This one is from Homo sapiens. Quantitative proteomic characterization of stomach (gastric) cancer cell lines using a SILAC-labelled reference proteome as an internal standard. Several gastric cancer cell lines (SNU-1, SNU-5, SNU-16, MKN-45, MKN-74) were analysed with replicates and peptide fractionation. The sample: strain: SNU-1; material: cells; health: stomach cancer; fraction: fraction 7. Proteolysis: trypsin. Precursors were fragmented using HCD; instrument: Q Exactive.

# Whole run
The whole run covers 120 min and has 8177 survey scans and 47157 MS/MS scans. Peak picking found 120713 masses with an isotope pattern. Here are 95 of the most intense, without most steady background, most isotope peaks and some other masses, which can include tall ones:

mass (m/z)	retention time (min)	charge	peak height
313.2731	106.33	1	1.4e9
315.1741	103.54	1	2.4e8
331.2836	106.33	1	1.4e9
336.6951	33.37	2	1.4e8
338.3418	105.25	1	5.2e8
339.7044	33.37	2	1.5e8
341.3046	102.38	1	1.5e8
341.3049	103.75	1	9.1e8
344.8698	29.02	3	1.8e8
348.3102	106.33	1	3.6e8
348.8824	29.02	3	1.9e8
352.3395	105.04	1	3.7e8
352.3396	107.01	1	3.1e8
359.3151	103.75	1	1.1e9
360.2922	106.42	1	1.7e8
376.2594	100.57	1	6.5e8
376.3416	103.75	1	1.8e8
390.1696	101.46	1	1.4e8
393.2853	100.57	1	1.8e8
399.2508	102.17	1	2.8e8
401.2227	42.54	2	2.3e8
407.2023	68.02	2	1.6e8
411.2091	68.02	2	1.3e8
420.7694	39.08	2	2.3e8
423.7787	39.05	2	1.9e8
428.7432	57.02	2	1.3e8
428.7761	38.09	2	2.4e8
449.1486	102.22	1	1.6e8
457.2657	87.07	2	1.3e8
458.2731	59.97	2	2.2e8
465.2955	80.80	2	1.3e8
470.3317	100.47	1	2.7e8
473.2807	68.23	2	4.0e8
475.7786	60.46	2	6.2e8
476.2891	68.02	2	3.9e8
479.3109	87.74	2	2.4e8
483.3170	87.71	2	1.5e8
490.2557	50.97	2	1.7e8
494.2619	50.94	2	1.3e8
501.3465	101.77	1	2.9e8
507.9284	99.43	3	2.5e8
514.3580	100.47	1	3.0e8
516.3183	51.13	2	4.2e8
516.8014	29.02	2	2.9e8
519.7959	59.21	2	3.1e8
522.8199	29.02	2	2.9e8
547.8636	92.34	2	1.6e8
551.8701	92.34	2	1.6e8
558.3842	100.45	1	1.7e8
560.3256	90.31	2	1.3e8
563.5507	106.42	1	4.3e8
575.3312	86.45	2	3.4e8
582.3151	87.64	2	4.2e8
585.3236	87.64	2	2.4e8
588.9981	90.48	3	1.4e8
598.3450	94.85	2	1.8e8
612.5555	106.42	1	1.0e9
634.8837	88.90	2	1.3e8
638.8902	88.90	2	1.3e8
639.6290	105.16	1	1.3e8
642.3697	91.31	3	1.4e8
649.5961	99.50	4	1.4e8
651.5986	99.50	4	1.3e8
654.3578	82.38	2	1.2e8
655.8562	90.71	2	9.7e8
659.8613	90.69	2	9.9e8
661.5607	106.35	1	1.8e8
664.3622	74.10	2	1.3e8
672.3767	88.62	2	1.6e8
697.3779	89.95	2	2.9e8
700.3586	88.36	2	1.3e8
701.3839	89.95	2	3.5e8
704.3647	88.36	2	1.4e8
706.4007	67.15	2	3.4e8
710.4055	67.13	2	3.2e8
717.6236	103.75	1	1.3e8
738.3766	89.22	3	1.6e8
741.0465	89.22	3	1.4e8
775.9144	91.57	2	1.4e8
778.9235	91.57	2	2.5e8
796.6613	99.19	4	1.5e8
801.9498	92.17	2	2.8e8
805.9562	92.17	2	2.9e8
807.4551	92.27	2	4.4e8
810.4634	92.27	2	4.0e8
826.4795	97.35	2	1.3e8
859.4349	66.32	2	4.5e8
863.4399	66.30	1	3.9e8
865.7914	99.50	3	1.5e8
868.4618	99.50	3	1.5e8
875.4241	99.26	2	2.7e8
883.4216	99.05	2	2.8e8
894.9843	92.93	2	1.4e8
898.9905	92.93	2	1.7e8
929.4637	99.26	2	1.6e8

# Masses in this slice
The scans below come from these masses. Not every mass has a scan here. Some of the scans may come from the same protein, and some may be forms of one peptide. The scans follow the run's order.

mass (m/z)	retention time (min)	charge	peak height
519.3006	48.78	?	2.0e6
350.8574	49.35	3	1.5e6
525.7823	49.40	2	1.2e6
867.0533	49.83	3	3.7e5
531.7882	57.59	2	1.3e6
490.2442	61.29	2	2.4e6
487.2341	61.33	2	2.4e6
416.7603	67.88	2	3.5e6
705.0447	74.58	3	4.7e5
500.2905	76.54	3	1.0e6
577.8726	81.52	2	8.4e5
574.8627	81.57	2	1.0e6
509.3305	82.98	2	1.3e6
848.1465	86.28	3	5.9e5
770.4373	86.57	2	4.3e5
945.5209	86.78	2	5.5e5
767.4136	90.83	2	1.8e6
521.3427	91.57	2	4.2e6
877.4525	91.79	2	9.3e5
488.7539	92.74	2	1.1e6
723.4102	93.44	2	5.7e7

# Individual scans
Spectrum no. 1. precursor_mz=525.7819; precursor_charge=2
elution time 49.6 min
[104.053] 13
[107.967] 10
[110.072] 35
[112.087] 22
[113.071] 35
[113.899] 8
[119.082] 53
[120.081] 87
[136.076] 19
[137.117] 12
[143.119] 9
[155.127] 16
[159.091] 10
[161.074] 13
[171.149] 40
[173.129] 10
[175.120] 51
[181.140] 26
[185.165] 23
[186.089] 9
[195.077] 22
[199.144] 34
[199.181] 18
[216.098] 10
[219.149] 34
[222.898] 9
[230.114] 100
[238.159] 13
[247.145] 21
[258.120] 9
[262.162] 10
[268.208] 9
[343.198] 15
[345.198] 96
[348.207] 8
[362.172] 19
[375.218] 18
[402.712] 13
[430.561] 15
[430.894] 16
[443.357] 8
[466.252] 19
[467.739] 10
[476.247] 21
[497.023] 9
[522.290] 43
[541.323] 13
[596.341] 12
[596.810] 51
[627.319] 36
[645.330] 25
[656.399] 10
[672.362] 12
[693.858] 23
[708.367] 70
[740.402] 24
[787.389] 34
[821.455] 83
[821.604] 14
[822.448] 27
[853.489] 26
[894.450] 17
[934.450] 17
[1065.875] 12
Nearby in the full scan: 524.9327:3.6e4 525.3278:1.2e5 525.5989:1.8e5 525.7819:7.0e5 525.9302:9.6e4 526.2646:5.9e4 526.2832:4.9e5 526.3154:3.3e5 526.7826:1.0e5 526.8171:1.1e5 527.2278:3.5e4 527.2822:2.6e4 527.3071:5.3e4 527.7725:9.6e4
Peak assignments:
230.114,b_2
120.081,immonium F
821.455,y_6
708.367,y_5
522.290,y_4
110.072,immonium H
181.140,y_1
375.218,y_3
343.198,b_3
402.712,y_6-NH3++
238.159,y_2
159.091,immonium W
Interpretation: TQLWFHGR(+6) [confident]

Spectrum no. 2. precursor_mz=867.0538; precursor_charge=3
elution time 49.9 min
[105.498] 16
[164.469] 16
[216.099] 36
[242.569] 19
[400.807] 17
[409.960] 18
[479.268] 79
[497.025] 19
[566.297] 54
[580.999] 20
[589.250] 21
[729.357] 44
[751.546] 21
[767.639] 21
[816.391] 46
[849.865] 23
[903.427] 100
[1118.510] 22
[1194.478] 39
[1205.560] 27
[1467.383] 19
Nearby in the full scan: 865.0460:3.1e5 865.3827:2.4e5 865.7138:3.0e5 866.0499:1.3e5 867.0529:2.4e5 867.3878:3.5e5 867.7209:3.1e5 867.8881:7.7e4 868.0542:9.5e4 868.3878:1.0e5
Peak assignments:
903.427,y_8
479.268,y_4
566.297,y_5
816.391,y_7
729.357,y_6
1194.478,b_12
216.099,internal SQ
1205.560,y_11
1118.510,y_10
Interpretation: SNMHFTSSSTGGLSSSQSSYSPSNR(+6) [probable]

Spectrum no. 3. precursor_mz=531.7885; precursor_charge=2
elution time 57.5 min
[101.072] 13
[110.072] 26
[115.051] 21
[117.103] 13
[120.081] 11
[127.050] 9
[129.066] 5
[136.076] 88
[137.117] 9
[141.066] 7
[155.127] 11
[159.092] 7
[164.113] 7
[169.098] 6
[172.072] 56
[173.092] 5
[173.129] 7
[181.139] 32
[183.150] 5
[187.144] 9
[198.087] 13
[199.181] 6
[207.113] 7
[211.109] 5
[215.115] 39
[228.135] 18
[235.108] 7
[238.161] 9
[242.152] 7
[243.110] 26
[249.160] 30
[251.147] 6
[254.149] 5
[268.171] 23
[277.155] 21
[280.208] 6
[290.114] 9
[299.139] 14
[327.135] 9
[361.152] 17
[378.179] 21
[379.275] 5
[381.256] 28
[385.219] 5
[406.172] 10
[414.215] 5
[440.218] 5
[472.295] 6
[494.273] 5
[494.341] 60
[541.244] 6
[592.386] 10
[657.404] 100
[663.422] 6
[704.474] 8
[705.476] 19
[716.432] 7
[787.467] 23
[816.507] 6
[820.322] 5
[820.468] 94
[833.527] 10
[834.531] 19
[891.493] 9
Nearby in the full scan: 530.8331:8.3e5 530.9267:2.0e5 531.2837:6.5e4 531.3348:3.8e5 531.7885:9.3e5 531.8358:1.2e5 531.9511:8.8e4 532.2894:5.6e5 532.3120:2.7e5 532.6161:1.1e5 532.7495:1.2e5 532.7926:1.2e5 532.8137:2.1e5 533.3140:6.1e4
Peak assignments:
657.404,y_5
820.468,y_6
136.076,immonium Y
494.341,y_4
172.072,b_3
215.115,a_4
181.139,y_1
249.160,internal YL-CO
381.256,y_3
243.110,b_4
268.171,y_2
277.155,internal YL
378.179,a_5
115.051,b_2
299.139,internal YY-CO
101.072,internal GA-CO
406.172,b_5
327.135,internal YY
207.113,internal AY-CO
164.113,y_1-NH3
235.108,internal AY
251.147,y_2-NH3
129.066,internal GA
494.273,y_9-H2O++
440.218,internal YYL
Interpretation: GGGAYYLISR(+6) [confident]

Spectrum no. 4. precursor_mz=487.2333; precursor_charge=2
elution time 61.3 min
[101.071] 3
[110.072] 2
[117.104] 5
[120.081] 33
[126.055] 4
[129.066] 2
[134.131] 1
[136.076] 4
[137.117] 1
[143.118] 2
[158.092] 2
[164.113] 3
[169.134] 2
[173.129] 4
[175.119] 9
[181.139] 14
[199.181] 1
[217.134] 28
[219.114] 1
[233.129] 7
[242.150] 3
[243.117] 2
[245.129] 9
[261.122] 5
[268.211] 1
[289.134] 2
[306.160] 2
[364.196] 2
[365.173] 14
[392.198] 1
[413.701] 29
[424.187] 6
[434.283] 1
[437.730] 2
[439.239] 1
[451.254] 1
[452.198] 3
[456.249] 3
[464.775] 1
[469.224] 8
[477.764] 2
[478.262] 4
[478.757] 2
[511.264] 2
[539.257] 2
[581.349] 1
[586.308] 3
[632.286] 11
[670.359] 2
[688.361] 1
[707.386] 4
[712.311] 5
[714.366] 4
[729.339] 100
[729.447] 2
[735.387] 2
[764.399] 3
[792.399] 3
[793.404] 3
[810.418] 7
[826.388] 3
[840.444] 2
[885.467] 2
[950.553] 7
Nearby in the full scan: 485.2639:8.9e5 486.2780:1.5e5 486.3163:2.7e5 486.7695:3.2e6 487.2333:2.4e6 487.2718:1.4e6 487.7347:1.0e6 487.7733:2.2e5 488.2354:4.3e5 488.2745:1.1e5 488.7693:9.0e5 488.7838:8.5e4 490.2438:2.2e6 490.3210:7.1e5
Peak assignments:
729.339,y_5
120.081,immonium F
413.701,y_6++
217.134,a_2
365.173,y_5++
632.286,y_4
175.119,y_1
245.129,b_2
469.224,y_3
233.129,internal PY-CO
424.187,internal PYY
261.122,internal PY
712.311,y_5-NH3
136.076,immonium Y
826.388,y_6
452.198,y_3-NH3
289.134,y_2-NH3
306.160,y_2
158.092,y_1-NH3
Interpretation: FPPYYMR [confident]

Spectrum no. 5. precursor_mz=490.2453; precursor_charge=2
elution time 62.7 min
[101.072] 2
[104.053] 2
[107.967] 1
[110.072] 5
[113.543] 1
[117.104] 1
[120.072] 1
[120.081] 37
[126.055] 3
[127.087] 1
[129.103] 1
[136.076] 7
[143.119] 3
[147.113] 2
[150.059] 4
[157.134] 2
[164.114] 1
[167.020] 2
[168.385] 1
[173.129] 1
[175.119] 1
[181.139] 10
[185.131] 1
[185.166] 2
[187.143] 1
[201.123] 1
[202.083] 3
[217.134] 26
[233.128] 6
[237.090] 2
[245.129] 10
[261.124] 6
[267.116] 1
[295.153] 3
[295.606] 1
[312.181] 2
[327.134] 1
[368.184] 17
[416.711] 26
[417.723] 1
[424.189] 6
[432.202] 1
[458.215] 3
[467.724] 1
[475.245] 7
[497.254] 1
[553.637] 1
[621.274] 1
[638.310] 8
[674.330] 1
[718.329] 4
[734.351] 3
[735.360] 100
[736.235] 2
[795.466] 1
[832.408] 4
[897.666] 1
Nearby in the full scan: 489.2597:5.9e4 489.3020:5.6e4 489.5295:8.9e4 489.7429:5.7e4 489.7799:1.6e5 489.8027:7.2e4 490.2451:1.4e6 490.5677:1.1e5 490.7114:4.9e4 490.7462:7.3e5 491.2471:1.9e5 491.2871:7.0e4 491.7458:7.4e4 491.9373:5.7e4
Relative to scan 4, the neutral mass is about 6.02 Da heavier. Recurring here: that scan's b_2. Moved by the same mass: scan 4's y_1 to 181.139, y_2 to 312.181, y_3 to 475.245, y_4 to 638.310, y_5 to 735.360.
Peak assignments:
735.360,y_5
120.081,immonium F
217.134,a_2
416.711,y_6++
368.184,y_5++
181.139,y_1
245.129,b_2
638.310,y_4
475.245,y_3
136.076,immonium Y
424.189,internal PYY
233.128,internal PY-CO
261.124,internal PY
832.408,y_6
718.329,y_5-NH3
458.215,y_3-NH3
295.153,y_2-NH3
312.181,y_2
104.053,immonium M
164.114,y_1-NH3
327.134,internal YY
Interpretation: FPPYYMR(+6) [confident]

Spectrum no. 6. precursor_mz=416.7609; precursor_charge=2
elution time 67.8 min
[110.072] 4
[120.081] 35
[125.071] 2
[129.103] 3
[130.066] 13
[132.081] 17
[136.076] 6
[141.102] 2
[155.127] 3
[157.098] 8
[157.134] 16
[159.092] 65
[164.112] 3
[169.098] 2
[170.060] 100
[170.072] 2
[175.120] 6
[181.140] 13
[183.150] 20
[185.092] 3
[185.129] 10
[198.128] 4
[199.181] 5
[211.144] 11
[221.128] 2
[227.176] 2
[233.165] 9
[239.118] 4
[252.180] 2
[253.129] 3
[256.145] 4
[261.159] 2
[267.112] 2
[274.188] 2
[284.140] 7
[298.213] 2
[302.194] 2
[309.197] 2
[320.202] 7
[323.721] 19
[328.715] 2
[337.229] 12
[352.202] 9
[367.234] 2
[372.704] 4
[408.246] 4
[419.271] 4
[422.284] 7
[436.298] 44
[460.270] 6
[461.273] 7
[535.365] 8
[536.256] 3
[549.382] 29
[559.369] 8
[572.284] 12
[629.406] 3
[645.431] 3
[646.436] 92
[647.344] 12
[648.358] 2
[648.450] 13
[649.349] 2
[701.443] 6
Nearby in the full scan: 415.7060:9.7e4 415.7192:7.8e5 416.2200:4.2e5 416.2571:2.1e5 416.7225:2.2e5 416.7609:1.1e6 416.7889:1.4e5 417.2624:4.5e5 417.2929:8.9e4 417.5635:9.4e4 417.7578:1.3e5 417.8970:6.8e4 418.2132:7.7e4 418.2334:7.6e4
Peak assignments:
646.436,y_6
159.092,immonium W
436.298,y_4
549.382,y_5
183.150,internal PI-CO
323.721,y_6++
181.140,y_1
337.229,y_3
211.144,internal PI
157.098,internal VG
320.202,y_3-NH3
284.140,b_2
419.271,y_4-NH3
256.145,a_2
408.246,precursor-NH3++
164.112,y_1-NH3
629.406,y_6-NH3
129.103,internal VG-CO
367.234,internal PIVG
Interpretation: WPIVGVR(+6) [confident]

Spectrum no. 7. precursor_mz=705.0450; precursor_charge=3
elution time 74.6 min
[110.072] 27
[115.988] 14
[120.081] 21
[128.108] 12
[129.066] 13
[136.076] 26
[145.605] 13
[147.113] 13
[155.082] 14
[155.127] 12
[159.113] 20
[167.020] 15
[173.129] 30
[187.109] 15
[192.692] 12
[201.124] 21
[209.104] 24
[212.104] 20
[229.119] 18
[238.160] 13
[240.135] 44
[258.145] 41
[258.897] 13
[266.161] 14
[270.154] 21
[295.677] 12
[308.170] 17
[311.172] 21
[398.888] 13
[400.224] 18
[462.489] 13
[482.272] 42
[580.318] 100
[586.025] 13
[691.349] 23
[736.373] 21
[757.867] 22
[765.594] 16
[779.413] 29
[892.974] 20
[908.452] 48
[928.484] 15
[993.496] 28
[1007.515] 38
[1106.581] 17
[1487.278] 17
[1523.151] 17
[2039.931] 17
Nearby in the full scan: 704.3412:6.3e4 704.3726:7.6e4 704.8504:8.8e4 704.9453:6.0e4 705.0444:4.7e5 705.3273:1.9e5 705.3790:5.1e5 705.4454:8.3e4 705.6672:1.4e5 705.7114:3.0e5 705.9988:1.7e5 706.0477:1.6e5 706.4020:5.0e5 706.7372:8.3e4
Peak assignments:
580.318,y_5
908.452,y_8
240.135,b_3-H2O
258.145,b_3
1007.515,y_9
173.129,internal SL-CO
779.413,y_7
993.496,b_11
110.072,immonium H
209.104,internal AH
691.349,y_6-NH3
311.172,b_4-H2O
270.154,y_2
201.124,internal SL
892.974,y_17++
212.104,internal PN
400.224,b_5
229.119,internal VE
308.170,internal VAH
1106.581,b_12
928.484,y_18++
155.127,y_1
Interpretation: GSLAAVAHAQSLVEAQPNVDK(+8) [confident]

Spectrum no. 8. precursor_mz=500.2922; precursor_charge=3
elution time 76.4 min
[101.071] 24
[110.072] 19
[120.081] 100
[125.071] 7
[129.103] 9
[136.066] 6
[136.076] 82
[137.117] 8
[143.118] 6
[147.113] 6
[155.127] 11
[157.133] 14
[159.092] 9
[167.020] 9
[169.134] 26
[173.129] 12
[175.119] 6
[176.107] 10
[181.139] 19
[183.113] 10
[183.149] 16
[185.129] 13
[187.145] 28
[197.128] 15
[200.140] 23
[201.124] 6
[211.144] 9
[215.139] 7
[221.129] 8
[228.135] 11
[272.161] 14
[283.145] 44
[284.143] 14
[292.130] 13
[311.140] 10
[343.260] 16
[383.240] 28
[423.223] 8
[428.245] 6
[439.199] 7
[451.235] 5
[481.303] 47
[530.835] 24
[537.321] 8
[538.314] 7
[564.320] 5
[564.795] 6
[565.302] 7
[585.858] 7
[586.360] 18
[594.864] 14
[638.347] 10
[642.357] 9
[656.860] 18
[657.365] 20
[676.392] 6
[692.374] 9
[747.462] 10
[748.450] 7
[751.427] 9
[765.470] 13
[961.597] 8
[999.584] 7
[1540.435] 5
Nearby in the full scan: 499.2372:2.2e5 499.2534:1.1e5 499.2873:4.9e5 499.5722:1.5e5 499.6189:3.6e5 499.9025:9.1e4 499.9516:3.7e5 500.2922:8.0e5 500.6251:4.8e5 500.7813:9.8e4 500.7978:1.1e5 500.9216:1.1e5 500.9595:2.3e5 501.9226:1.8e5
Peak assignments:
120.081,immonium F
136.076,immonium Y
481.303,y_8++
283.145,a_2
383.240,y_6++
169.134,internal VP-CO
530.835,y_9++
101.071,immonium Q
200.140,internal QV-CO
181.139,y_1
586.360,y_10-NH3++
343.260,y_2
183.149,internal PL-CO
197.128,internal VP
594.864,y_10++
765.470,y_6
292.130,internal YQ
228.135,internal QV
747.462,y_6-H2O
311.140,b_2
211.144,internal PL
537.321,y_4-H2O
961.597,y_8
423.223,internal PLPD
439.199,b_3
748.450,y_6-NH3
585.858,y_10-H2O++
538.314,y_4-NH3
676.392,y_11++
Interpretation: FYQVPVPLPDR(+6)R(+6) [confident]

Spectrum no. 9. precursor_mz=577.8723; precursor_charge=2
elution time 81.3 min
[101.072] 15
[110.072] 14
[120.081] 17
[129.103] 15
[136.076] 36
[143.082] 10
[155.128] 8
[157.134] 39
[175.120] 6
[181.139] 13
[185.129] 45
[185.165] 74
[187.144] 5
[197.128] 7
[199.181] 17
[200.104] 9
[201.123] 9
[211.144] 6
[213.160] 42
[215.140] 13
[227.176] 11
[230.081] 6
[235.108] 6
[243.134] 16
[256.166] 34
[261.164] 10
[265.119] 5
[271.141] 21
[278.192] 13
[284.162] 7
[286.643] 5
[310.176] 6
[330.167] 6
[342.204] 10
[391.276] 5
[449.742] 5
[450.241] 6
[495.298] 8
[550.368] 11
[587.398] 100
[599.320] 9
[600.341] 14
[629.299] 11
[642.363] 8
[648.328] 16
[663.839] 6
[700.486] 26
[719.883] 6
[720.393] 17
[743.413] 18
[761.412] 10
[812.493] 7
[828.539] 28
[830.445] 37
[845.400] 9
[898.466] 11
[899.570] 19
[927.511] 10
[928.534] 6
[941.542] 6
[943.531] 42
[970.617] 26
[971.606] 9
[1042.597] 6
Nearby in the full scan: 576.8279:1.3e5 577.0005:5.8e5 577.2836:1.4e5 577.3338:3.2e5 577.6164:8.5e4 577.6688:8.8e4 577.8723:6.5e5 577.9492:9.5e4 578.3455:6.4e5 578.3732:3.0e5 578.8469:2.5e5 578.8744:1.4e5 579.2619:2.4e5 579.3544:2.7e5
Peak assignments:
587.398,y_5
185.129,b_2
157.134,a_2
256.166,b_3
828.539,y_7
970.617,y_9
700.486,y_6
271.141,internal AAQ
899.570,y_8
101.072,immonium Q
278.192,y_2
181.139,y_1
261.164,y_2-NH3
391.276,y_3
Interpretation: ALAAQLPVLPR(+6) [confident]

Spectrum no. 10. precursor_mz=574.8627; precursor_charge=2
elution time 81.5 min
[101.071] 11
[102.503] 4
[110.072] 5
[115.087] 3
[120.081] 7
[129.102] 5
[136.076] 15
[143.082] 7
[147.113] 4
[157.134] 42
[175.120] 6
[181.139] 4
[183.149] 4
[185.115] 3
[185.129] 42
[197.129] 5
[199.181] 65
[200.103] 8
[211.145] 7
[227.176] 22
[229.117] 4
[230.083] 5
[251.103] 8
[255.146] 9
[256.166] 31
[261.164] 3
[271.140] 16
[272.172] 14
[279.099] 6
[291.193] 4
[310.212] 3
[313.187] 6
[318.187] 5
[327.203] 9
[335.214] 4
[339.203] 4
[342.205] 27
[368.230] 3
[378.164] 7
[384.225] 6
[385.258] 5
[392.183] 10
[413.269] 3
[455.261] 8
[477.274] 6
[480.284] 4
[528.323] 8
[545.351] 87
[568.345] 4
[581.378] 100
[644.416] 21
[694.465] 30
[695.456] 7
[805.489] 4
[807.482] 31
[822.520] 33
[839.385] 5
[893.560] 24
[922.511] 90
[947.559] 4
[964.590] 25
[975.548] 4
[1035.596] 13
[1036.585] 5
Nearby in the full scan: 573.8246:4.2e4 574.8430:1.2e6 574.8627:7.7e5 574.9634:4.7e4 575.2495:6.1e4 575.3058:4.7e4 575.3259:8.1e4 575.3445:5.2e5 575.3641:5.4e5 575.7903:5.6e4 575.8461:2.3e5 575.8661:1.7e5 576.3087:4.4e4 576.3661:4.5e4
Relative to scan 9, the neutral mass is about 6.02 Da lighter. The peaks in common include that scan's b_2 and b_3. Moved by the same mass: that scan's y_1 to 175.120, y_2 to 272.172, y_3 to 385.258, y_5 to 581.378, y_6 to 694.465.
Peak assignments:
581.378,y_5
185.129,b_2
157.134,a_2
822.520,y_7
256.166,b_3
694.465,y_6
964.590,y_9
893.560,y_8
271.140,internal AAQ
272.172,y_2
101.071,immonium Q
327.203,b_4
255.146,y_2-NH3
200.103,internal AQ
455.261,b_5
143.082,internal AA
211.145,internal LP
384.225,internal LAAQ
175.120,y_1
313.187,internal AQL
385.258,y_3
197.129,internal PV
291.193,y_5++
805.489,y_7-NH3
947.559,y_9-NH3
183.149,internal LP-CO
339.203,internal QLP
568.345,b_6
368.230,y_3-NH3
115.087,internal AA-CO
310.212,internal LPV
Interpretation: ALAAQLPVLPR [confident]

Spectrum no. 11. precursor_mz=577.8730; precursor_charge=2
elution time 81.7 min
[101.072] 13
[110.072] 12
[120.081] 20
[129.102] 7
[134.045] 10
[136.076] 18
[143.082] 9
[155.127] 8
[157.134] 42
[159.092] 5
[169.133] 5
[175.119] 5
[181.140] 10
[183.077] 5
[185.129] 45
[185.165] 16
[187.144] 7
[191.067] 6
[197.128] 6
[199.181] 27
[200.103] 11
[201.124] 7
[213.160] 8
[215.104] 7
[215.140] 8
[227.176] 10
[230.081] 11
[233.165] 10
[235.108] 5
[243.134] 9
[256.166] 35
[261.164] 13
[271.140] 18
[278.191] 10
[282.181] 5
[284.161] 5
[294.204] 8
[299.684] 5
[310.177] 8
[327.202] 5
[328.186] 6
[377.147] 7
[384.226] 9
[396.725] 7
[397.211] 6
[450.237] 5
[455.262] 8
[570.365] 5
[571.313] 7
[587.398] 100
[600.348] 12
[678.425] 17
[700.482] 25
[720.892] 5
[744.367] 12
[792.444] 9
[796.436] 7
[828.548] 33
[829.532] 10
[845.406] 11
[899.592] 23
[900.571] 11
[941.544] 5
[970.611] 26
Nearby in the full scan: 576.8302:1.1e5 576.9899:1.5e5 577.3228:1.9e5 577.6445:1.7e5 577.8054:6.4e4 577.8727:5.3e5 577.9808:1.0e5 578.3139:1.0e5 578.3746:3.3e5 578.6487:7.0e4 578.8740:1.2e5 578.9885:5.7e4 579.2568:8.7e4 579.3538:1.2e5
Same precursor as scan 9 and at about the same time. The peaks in common include that scan's b_2, b_3, y_1, y_2, y_5, y_6, y_7 and y_9.
Peak assignments:
587.398,y_5
185.129,b_2
157.134,a_2
256.166,b_3
828.548,y_7
970.611,y_9
700.482,y_6
899.592,y_8
271.140,internal AAQ
185.165,internal VL-CO
101.072,immonium Q
261.164,y_2-NH3
200.103,internal AQ
278.191,y_2
181.140,y_1
384.226,internal LAAQ
143.082,internal AA
213.160,internal VL
455.262,b_5
294.204,y_5++
197.128,internal PV
169.133,internal PV-CO
327.202,b_4
570.365,y_5-NH3
Interpretation: ALAAQLPVLPR(+6) [confident]

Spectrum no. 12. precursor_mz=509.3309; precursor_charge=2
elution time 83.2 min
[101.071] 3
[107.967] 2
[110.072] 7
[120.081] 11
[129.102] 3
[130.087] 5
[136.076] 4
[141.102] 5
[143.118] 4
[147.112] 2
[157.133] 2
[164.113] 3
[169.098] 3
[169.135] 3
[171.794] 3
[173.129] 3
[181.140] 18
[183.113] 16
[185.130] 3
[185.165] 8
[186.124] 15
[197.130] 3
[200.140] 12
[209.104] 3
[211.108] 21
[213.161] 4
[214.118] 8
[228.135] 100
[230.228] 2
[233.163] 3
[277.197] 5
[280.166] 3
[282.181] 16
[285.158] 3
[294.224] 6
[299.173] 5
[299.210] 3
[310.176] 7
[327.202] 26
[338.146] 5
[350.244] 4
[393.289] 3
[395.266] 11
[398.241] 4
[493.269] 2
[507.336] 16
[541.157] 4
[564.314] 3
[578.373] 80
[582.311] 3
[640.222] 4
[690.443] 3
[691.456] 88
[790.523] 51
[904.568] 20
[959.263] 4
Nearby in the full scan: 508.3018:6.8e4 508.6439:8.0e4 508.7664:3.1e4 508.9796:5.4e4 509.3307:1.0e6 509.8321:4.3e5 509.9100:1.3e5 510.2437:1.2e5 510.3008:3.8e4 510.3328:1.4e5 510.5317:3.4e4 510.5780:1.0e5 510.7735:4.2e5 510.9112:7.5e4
Peak assignments:
228.135,b_2
691.456,y_6
578.373,y_5
790.523,y_7
327.202,b_3
211.108,b_2-NH3
904.568,y_8
181.140,y_1
507.336,y_4
186.124,internal NV-CO
200.140,a_2
214.118,internal NV
185.165,internal VL-CO
310.176,b_3-NH3
294.224,y_2
277.197,y_2-NH3
299.173,internal LAN
213.161,internal VL
398.241,internal NVLA
185.130,internal LA
299.210,a_3
164.113,y_1-NH3
285.158,internal ANV
393.289,y_3
157.133,internal LA-CO
Interpretation: LNVLANVIR(+6) [confident]

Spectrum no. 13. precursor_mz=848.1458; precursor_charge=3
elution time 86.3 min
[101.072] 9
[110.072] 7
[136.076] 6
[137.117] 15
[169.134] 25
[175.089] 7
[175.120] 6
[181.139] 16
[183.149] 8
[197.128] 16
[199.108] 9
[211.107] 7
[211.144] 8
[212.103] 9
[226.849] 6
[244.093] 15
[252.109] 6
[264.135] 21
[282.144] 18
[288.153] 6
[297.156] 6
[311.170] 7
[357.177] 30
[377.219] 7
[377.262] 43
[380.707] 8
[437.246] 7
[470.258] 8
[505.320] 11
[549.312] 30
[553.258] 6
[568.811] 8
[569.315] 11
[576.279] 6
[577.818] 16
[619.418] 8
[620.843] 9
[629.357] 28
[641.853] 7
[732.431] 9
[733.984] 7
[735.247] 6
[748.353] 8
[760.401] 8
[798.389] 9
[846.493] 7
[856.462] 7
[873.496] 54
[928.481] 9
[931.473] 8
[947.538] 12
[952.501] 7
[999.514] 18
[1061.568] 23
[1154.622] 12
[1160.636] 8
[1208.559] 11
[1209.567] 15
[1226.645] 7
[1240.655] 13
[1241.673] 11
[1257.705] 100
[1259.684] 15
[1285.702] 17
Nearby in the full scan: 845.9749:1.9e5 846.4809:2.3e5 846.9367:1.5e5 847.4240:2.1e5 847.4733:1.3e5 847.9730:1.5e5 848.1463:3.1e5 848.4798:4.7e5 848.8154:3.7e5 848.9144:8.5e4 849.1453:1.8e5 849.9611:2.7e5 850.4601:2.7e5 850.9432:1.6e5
Peak assignments:
1257.705,y_11
873.496,b_8
377.262,y_3
549.312,b_5
629.357,y_11++
169.134,internal PV-CO
1061.568,y_9
1285.702,b_12
197.128,internal PV
181.139,y_1
577.818,b_11-H2O++
1240.655,y_11-NH3
947.538,y_8
1154.622,b_11-H2O
505.320,y_4
101.072,immonium Q
732.431,y_6
212.103,internal NP
199.108,internal PT
620.843,y_11-NH3++
211.144,internal LP
183.149,internal LP-CO
1160.636,y_10
760.401,b_7
380.707,b_7++
110.072,immonium H
311.170,internal PVN
856.462,b_8-NH3
437.246,b_8++
252.109,internal HN
Interpretation: LAIHNPNLPTTLPVNSQNIQPVR(+6) [confident]

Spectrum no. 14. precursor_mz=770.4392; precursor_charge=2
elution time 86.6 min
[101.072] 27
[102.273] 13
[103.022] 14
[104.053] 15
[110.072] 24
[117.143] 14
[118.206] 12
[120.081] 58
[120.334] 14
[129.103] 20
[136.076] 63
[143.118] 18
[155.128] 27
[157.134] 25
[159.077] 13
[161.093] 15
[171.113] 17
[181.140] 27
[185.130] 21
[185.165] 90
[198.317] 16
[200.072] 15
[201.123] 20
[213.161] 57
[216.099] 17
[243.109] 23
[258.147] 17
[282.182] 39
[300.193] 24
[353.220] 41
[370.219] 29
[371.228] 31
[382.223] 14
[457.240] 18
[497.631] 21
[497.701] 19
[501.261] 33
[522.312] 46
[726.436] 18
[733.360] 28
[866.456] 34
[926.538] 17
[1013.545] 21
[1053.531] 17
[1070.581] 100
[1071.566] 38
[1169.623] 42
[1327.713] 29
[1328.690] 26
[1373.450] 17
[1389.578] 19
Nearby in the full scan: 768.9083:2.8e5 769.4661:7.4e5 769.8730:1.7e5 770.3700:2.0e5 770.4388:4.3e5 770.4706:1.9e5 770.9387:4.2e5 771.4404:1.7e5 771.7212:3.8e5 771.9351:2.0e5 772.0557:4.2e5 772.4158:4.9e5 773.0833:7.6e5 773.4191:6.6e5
Peak assignments:
1070.581,y_10
185.165,a_2
213.161,b_2
353.220,b_4-H2O
282.182,b_3-H2O
501.261,y_4
371.228,b_4
1327.713,y_13
370.219,y_3
155.128,y_1
101.072,immonium Q
300.193,b_3
201.123,internal LS
143.118,internal AV-CO
216.099,internal SQ
171.113,internal AV
926.538,b_10
258.147,internal SAV
104.053,immonium M
159.077,internal SA
Interpretation: VLSAVGSAQLLMSQK(+8) [confident]

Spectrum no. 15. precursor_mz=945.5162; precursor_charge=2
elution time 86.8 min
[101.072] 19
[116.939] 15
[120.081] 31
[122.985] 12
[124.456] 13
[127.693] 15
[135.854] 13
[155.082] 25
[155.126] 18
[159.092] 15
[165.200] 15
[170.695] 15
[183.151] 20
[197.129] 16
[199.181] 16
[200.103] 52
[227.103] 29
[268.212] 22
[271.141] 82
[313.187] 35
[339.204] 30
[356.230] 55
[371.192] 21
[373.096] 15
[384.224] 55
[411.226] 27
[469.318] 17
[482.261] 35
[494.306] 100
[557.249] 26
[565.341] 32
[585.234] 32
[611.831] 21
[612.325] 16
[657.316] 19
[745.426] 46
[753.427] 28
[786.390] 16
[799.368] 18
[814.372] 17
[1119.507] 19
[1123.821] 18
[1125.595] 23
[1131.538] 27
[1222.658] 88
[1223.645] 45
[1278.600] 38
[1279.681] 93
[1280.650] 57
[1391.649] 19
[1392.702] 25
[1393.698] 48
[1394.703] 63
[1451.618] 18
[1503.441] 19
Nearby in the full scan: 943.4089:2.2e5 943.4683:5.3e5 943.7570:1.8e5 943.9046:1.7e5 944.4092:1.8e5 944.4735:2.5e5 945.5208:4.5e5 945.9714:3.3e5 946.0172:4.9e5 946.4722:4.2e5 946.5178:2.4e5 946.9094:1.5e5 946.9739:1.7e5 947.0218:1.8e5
Peak assignments:
494.306,y_4
1279.681,y_12
1222.658,y_11
271.141,b_4
1394.703,y_13 M+1
384.224,b_5
356.230,a_5
200.103,b_3
1393.698,y_13
313.187,internal AGAL
565.341,y_5
120.081,immonium F
227.103,internal PE
753.427,y_7
411.226,internal APEI
155.082,internal GP
1125.595,y_10
268.212,y_2
611.831,y_11++
101.072,immonium Q
155.126,y_1
Interpretation: AAGALLNGPPQFSTAPEIK(+8) [confident]

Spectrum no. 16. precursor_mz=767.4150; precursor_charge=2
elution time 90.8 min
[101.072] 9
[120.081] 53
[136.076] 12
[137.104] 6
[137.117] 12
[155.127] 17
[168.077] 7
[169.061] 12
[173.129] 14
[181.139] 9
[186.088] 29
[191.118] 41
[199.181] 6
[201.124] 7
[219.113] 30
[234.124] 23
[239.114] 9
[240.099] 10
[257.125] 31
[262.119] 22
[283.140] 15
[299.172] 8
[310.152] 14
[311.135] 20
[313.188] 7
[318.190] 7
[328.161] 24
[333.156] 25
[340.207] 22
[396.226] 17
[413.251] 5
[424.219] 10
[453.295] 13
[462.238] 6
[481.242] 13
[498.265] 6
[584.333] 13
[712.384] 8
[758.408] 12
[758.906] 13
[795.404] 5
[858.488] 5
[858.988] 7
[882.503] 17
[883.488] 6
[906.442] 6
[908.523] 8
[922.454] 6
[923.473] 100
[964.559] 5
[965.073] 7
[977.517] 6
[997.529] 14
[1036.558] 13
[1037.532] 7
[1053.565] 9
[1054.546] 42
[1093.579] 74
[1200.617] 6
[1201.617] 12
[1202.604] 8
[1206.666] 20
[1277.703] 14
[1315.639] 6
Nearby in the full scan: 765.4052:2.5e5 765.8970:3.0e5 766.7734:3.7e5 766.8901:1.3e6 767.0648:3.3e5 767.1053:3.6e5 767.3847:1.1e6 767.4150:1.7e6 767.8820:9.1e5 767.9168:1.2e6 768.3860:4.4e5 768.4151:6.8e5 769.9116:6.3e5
Peak assignments:
923.473,y_7
1093.579,y_9
120.081,immonium F
257.125,b_3
186.088,b_2
328.161,b_4
1206.666,y_10
311.135,b_4-NH3
1277.703,y_11
310.152,b_4-H2O
758.906,precursor-NH3++
481.242,b_6-NH3
1036.558,y_8
758.408,precursor-H2O++
169.061,b_2-NH3
136.076,immonium Y
240.099,b_3-NH3
424.219,b_5-NH3
101.072,a_1
239.114,b_3-H2O
181.139,y_1
168.077,b_2-H2O
313.188,internal GAAI
462.238,y_7++
906.442,y_7-NH3
498.265,b_6
Interpretation: QGAAIGIPYFTAYR(+6) [confident]

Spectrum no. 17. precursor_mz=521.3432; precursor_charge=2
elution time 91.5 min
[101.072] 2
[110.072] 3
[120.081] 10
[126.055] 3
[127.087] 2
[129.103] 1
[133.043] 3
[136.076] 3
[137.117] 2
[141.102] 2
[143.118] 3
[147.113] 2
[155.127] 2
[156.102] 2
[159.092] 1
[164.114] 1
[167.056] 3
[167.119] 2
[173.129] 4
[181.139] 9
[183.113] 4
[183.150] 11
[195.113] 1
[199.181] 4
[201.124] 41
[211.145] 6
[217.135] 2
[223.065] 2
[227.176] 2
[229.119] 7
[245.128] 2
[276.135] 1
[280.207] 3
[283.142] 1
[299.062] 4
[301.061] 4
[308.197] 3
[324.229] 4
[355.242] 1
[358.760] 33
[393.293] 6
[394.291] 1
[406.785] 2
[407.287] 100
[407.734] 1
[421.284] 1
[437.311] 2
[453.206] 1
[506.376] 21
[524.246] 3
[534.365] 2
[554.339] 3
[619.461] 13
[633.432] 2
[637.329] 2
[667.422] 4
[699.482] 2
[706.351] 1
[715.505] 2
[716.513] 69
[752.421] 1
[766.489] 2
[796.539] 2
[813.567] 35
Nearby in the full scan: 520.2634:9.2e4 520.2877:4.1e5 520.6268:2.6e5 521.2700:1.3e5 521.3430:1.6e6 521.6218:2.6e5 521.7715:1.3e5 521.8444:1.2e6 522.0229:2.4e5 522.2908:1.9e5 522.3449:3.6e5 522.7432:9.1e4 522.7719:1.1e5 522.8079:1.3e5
Peak assignments:
407.287,y_7++
716.513,y_6
201.124,a_2
813.567,y_7
358.760,y_6++
506.376,y_4
619.461,y_5
183.150,internal LP-CO
181.139,y_1
229.119,b_2
393.293,y_3
211.145,internal LP
199.181,internal IL-CO
324.229,internal PIL
280.207,y_2
308.197,internal LPP
534.365,internal PPILL
699.482,y_6-NH3
796.539,y_7-NH3
633.432,internal PPILLV
437.311,internal PILL
167.119,internal PP-CO
227.176,internal IL
164.114,y_1-NH3
421.284,internal LPPI
195.113,internal PP
Interpretation: DLPPILLVR(+6) [confident]

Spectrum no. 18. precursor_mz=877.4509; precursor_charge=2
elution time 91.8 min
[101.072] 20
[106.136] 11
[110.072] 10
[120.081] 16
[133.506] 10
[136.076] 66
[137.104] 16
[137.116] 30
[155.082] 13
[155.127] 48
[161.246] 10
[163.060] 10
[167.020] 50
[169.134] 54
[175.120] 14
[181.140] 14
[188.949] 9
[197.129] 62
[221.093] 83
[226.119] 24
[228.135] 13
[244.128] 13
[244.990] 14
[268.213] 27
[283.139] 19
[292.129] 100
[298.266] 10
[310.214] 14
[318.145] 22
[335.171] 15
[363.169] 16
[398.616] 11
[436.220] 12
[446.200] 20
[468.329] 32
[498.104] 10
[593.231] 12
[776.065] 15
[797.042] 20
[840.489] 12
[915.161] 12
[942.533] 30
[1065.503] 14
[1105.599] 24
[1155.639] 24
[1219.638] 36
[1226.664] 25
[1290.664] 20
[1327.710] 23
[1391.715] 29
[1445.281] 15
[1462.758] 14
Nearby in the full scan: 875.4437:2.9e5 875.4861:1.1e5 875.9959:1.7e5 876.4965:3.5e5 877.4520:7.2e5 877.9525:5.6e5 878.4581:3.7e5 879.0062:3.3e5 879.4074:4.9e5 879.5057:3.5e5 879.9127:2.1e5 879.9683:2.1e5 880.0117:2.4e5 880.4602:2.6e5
Peak assignments:
292.129,b_3
221.093,b_2
136.076,immonium Y
155.127,y_1
1219.638,y_10
468.329,y_4
137.116,y_1-H2O
942.533,y_8
1391.715,y_12
268.213,y_2
226.119,internal AAT-H2O
1105.599,y_9
1155.639,y_10-CH4SO
1290.664,y_11
446.200,b_5-H2O
363.169,b_4
335.171,a_4
1462.758,y_13
244.128,internal AAT
Interpretation: YGAATANYM(ox)EVVSLLK(+8) [confident]

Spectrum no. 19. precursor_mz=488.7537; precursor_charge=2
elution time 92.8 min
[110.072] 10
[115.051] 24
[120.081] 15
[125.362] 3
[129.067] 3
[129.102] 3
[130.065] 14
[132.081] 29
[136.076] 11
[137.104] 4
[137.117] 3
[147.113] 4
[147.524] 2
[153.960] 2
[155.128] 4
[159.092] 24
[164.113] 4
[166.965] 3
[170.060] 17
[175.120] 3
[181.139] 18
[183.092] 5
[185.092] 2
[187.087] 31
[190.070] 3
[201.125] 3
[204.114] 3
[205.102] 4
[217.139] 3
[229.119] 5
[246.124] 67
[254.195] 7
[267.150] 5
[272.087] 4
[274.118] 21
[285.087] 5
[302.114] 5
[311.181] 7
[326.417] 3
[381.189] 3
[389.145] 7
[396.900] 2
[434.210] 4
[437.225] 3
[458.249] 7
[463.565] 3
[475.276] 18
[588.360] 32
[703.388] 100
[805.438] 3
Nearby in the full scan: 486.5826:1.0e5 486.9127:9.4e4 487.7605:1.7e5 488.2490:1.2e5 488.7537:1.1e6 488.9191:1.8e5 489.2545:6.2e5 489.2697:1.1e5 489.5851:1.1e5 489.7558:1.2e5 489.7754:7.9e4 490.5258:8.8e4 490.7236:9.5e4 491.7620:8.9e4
Peak assignments:
703.388,y_5
246.124,a_2
588.360,y_4
159.092,immonium W
274.118,b_2
475.276,y_3
181.139,y_1
120.081,immonium F
389.145,b_3
458.249,y_3-NH3
311.181,y_2-NH3
302.114,internal WD
229.119,internal DI
164.113,y_1-NH3
201.125,internal DI-CO
Interpretation: SWDIFFR(+6) [probable]

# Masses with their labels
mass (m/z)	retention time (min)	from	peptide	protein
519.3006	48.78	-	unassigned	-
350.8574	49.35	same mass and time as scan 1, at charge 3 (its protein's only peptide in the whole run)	TQLWFHGR(+6)	GRB7 (rests on one peptide)
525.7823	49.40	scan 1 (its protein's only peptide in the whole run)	TQLWFHGR(+6)	GRB7 (rests on one peptide)
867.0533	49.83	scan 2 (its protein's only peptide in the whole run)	SNMHFTSSSTGGLSSSQSSYSPSNR(+6)	KCMF1 (rests on one peptide)
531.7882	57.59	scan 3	GGGAYYLISR(+6)	SLC12A2 (or a close relative)
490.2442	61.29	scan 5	FPPYYMR(+6)	YBX1
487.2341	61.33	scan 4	FPPYYMR	YBX1
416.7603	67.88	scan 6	WPIVGVR(+6)	GPD2
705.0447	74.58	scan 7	GSLAAVAHAQSLVEAQPNVDK(+8)	OGDH
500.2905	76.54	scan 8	FYQVPVPLPDR(+6)R(+6)	MRPS7
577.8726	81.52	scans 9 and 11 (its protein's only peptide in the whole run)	ALAAQLPVLPR(+6)	FAHD2A (rests on one peptide)
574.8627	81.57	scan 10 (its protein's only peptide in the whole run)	ALAAQLPVLPR	FAHD2A (rests on one peptide)
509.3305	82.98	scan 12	LNVLANVIR(+6)	OGDH (or a close relative)
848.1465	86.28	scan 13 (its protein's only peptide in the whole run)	LAIHNPNLPTTLPVNSQNIQPVR(+6)	KLF5 (rests on one peptide)
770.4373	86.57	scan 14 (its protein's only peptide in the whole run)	VLSAVGSAQLLMSQK(+8)	DLGAP4 (rests on one peptide)
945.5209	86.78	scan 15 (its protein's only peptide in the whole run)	AAGALLNGPPQFSTAPEIK(+8)	CNOT3 (rests on one peptide)
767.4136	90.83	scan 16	QGAAIGIPYFTAYR(+6)	CRYZ
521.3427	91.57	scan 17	DLPPILLVR(+6)	SLC12A2
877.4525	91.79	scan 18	YGAATANYM(ox)EVVSLLK(+8)	GPD2
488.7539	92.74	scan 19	SWDIFFR(+6)	OGDH
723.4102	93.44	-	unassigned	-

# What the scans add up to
- Scans 3 and 17: 2 peptides of Solute carrier family 12 member 2 (SLC12A2, P55011). These scans cover residues 349-358 and 1193-1201 of its 1212 residues. 1 of the peptides could also come from a close relative.
- Scans 6 and 18: 2 peptides of Glycerol-3-phosphate dehydrogenase, mitochondrial (GPD2, P43304). These scans cover residues 239-254 and 519-525 of its 727 residues.
- Scans 7, 12 and 19: 3 peptides of 2-oxoglutarate dehydrogenase complex component E1 (OGDH, Q02218). These scans cover residues 75-81, 102-122 and 315-323 of its 1023 residues. 1 of the peptides could also come from a close relative.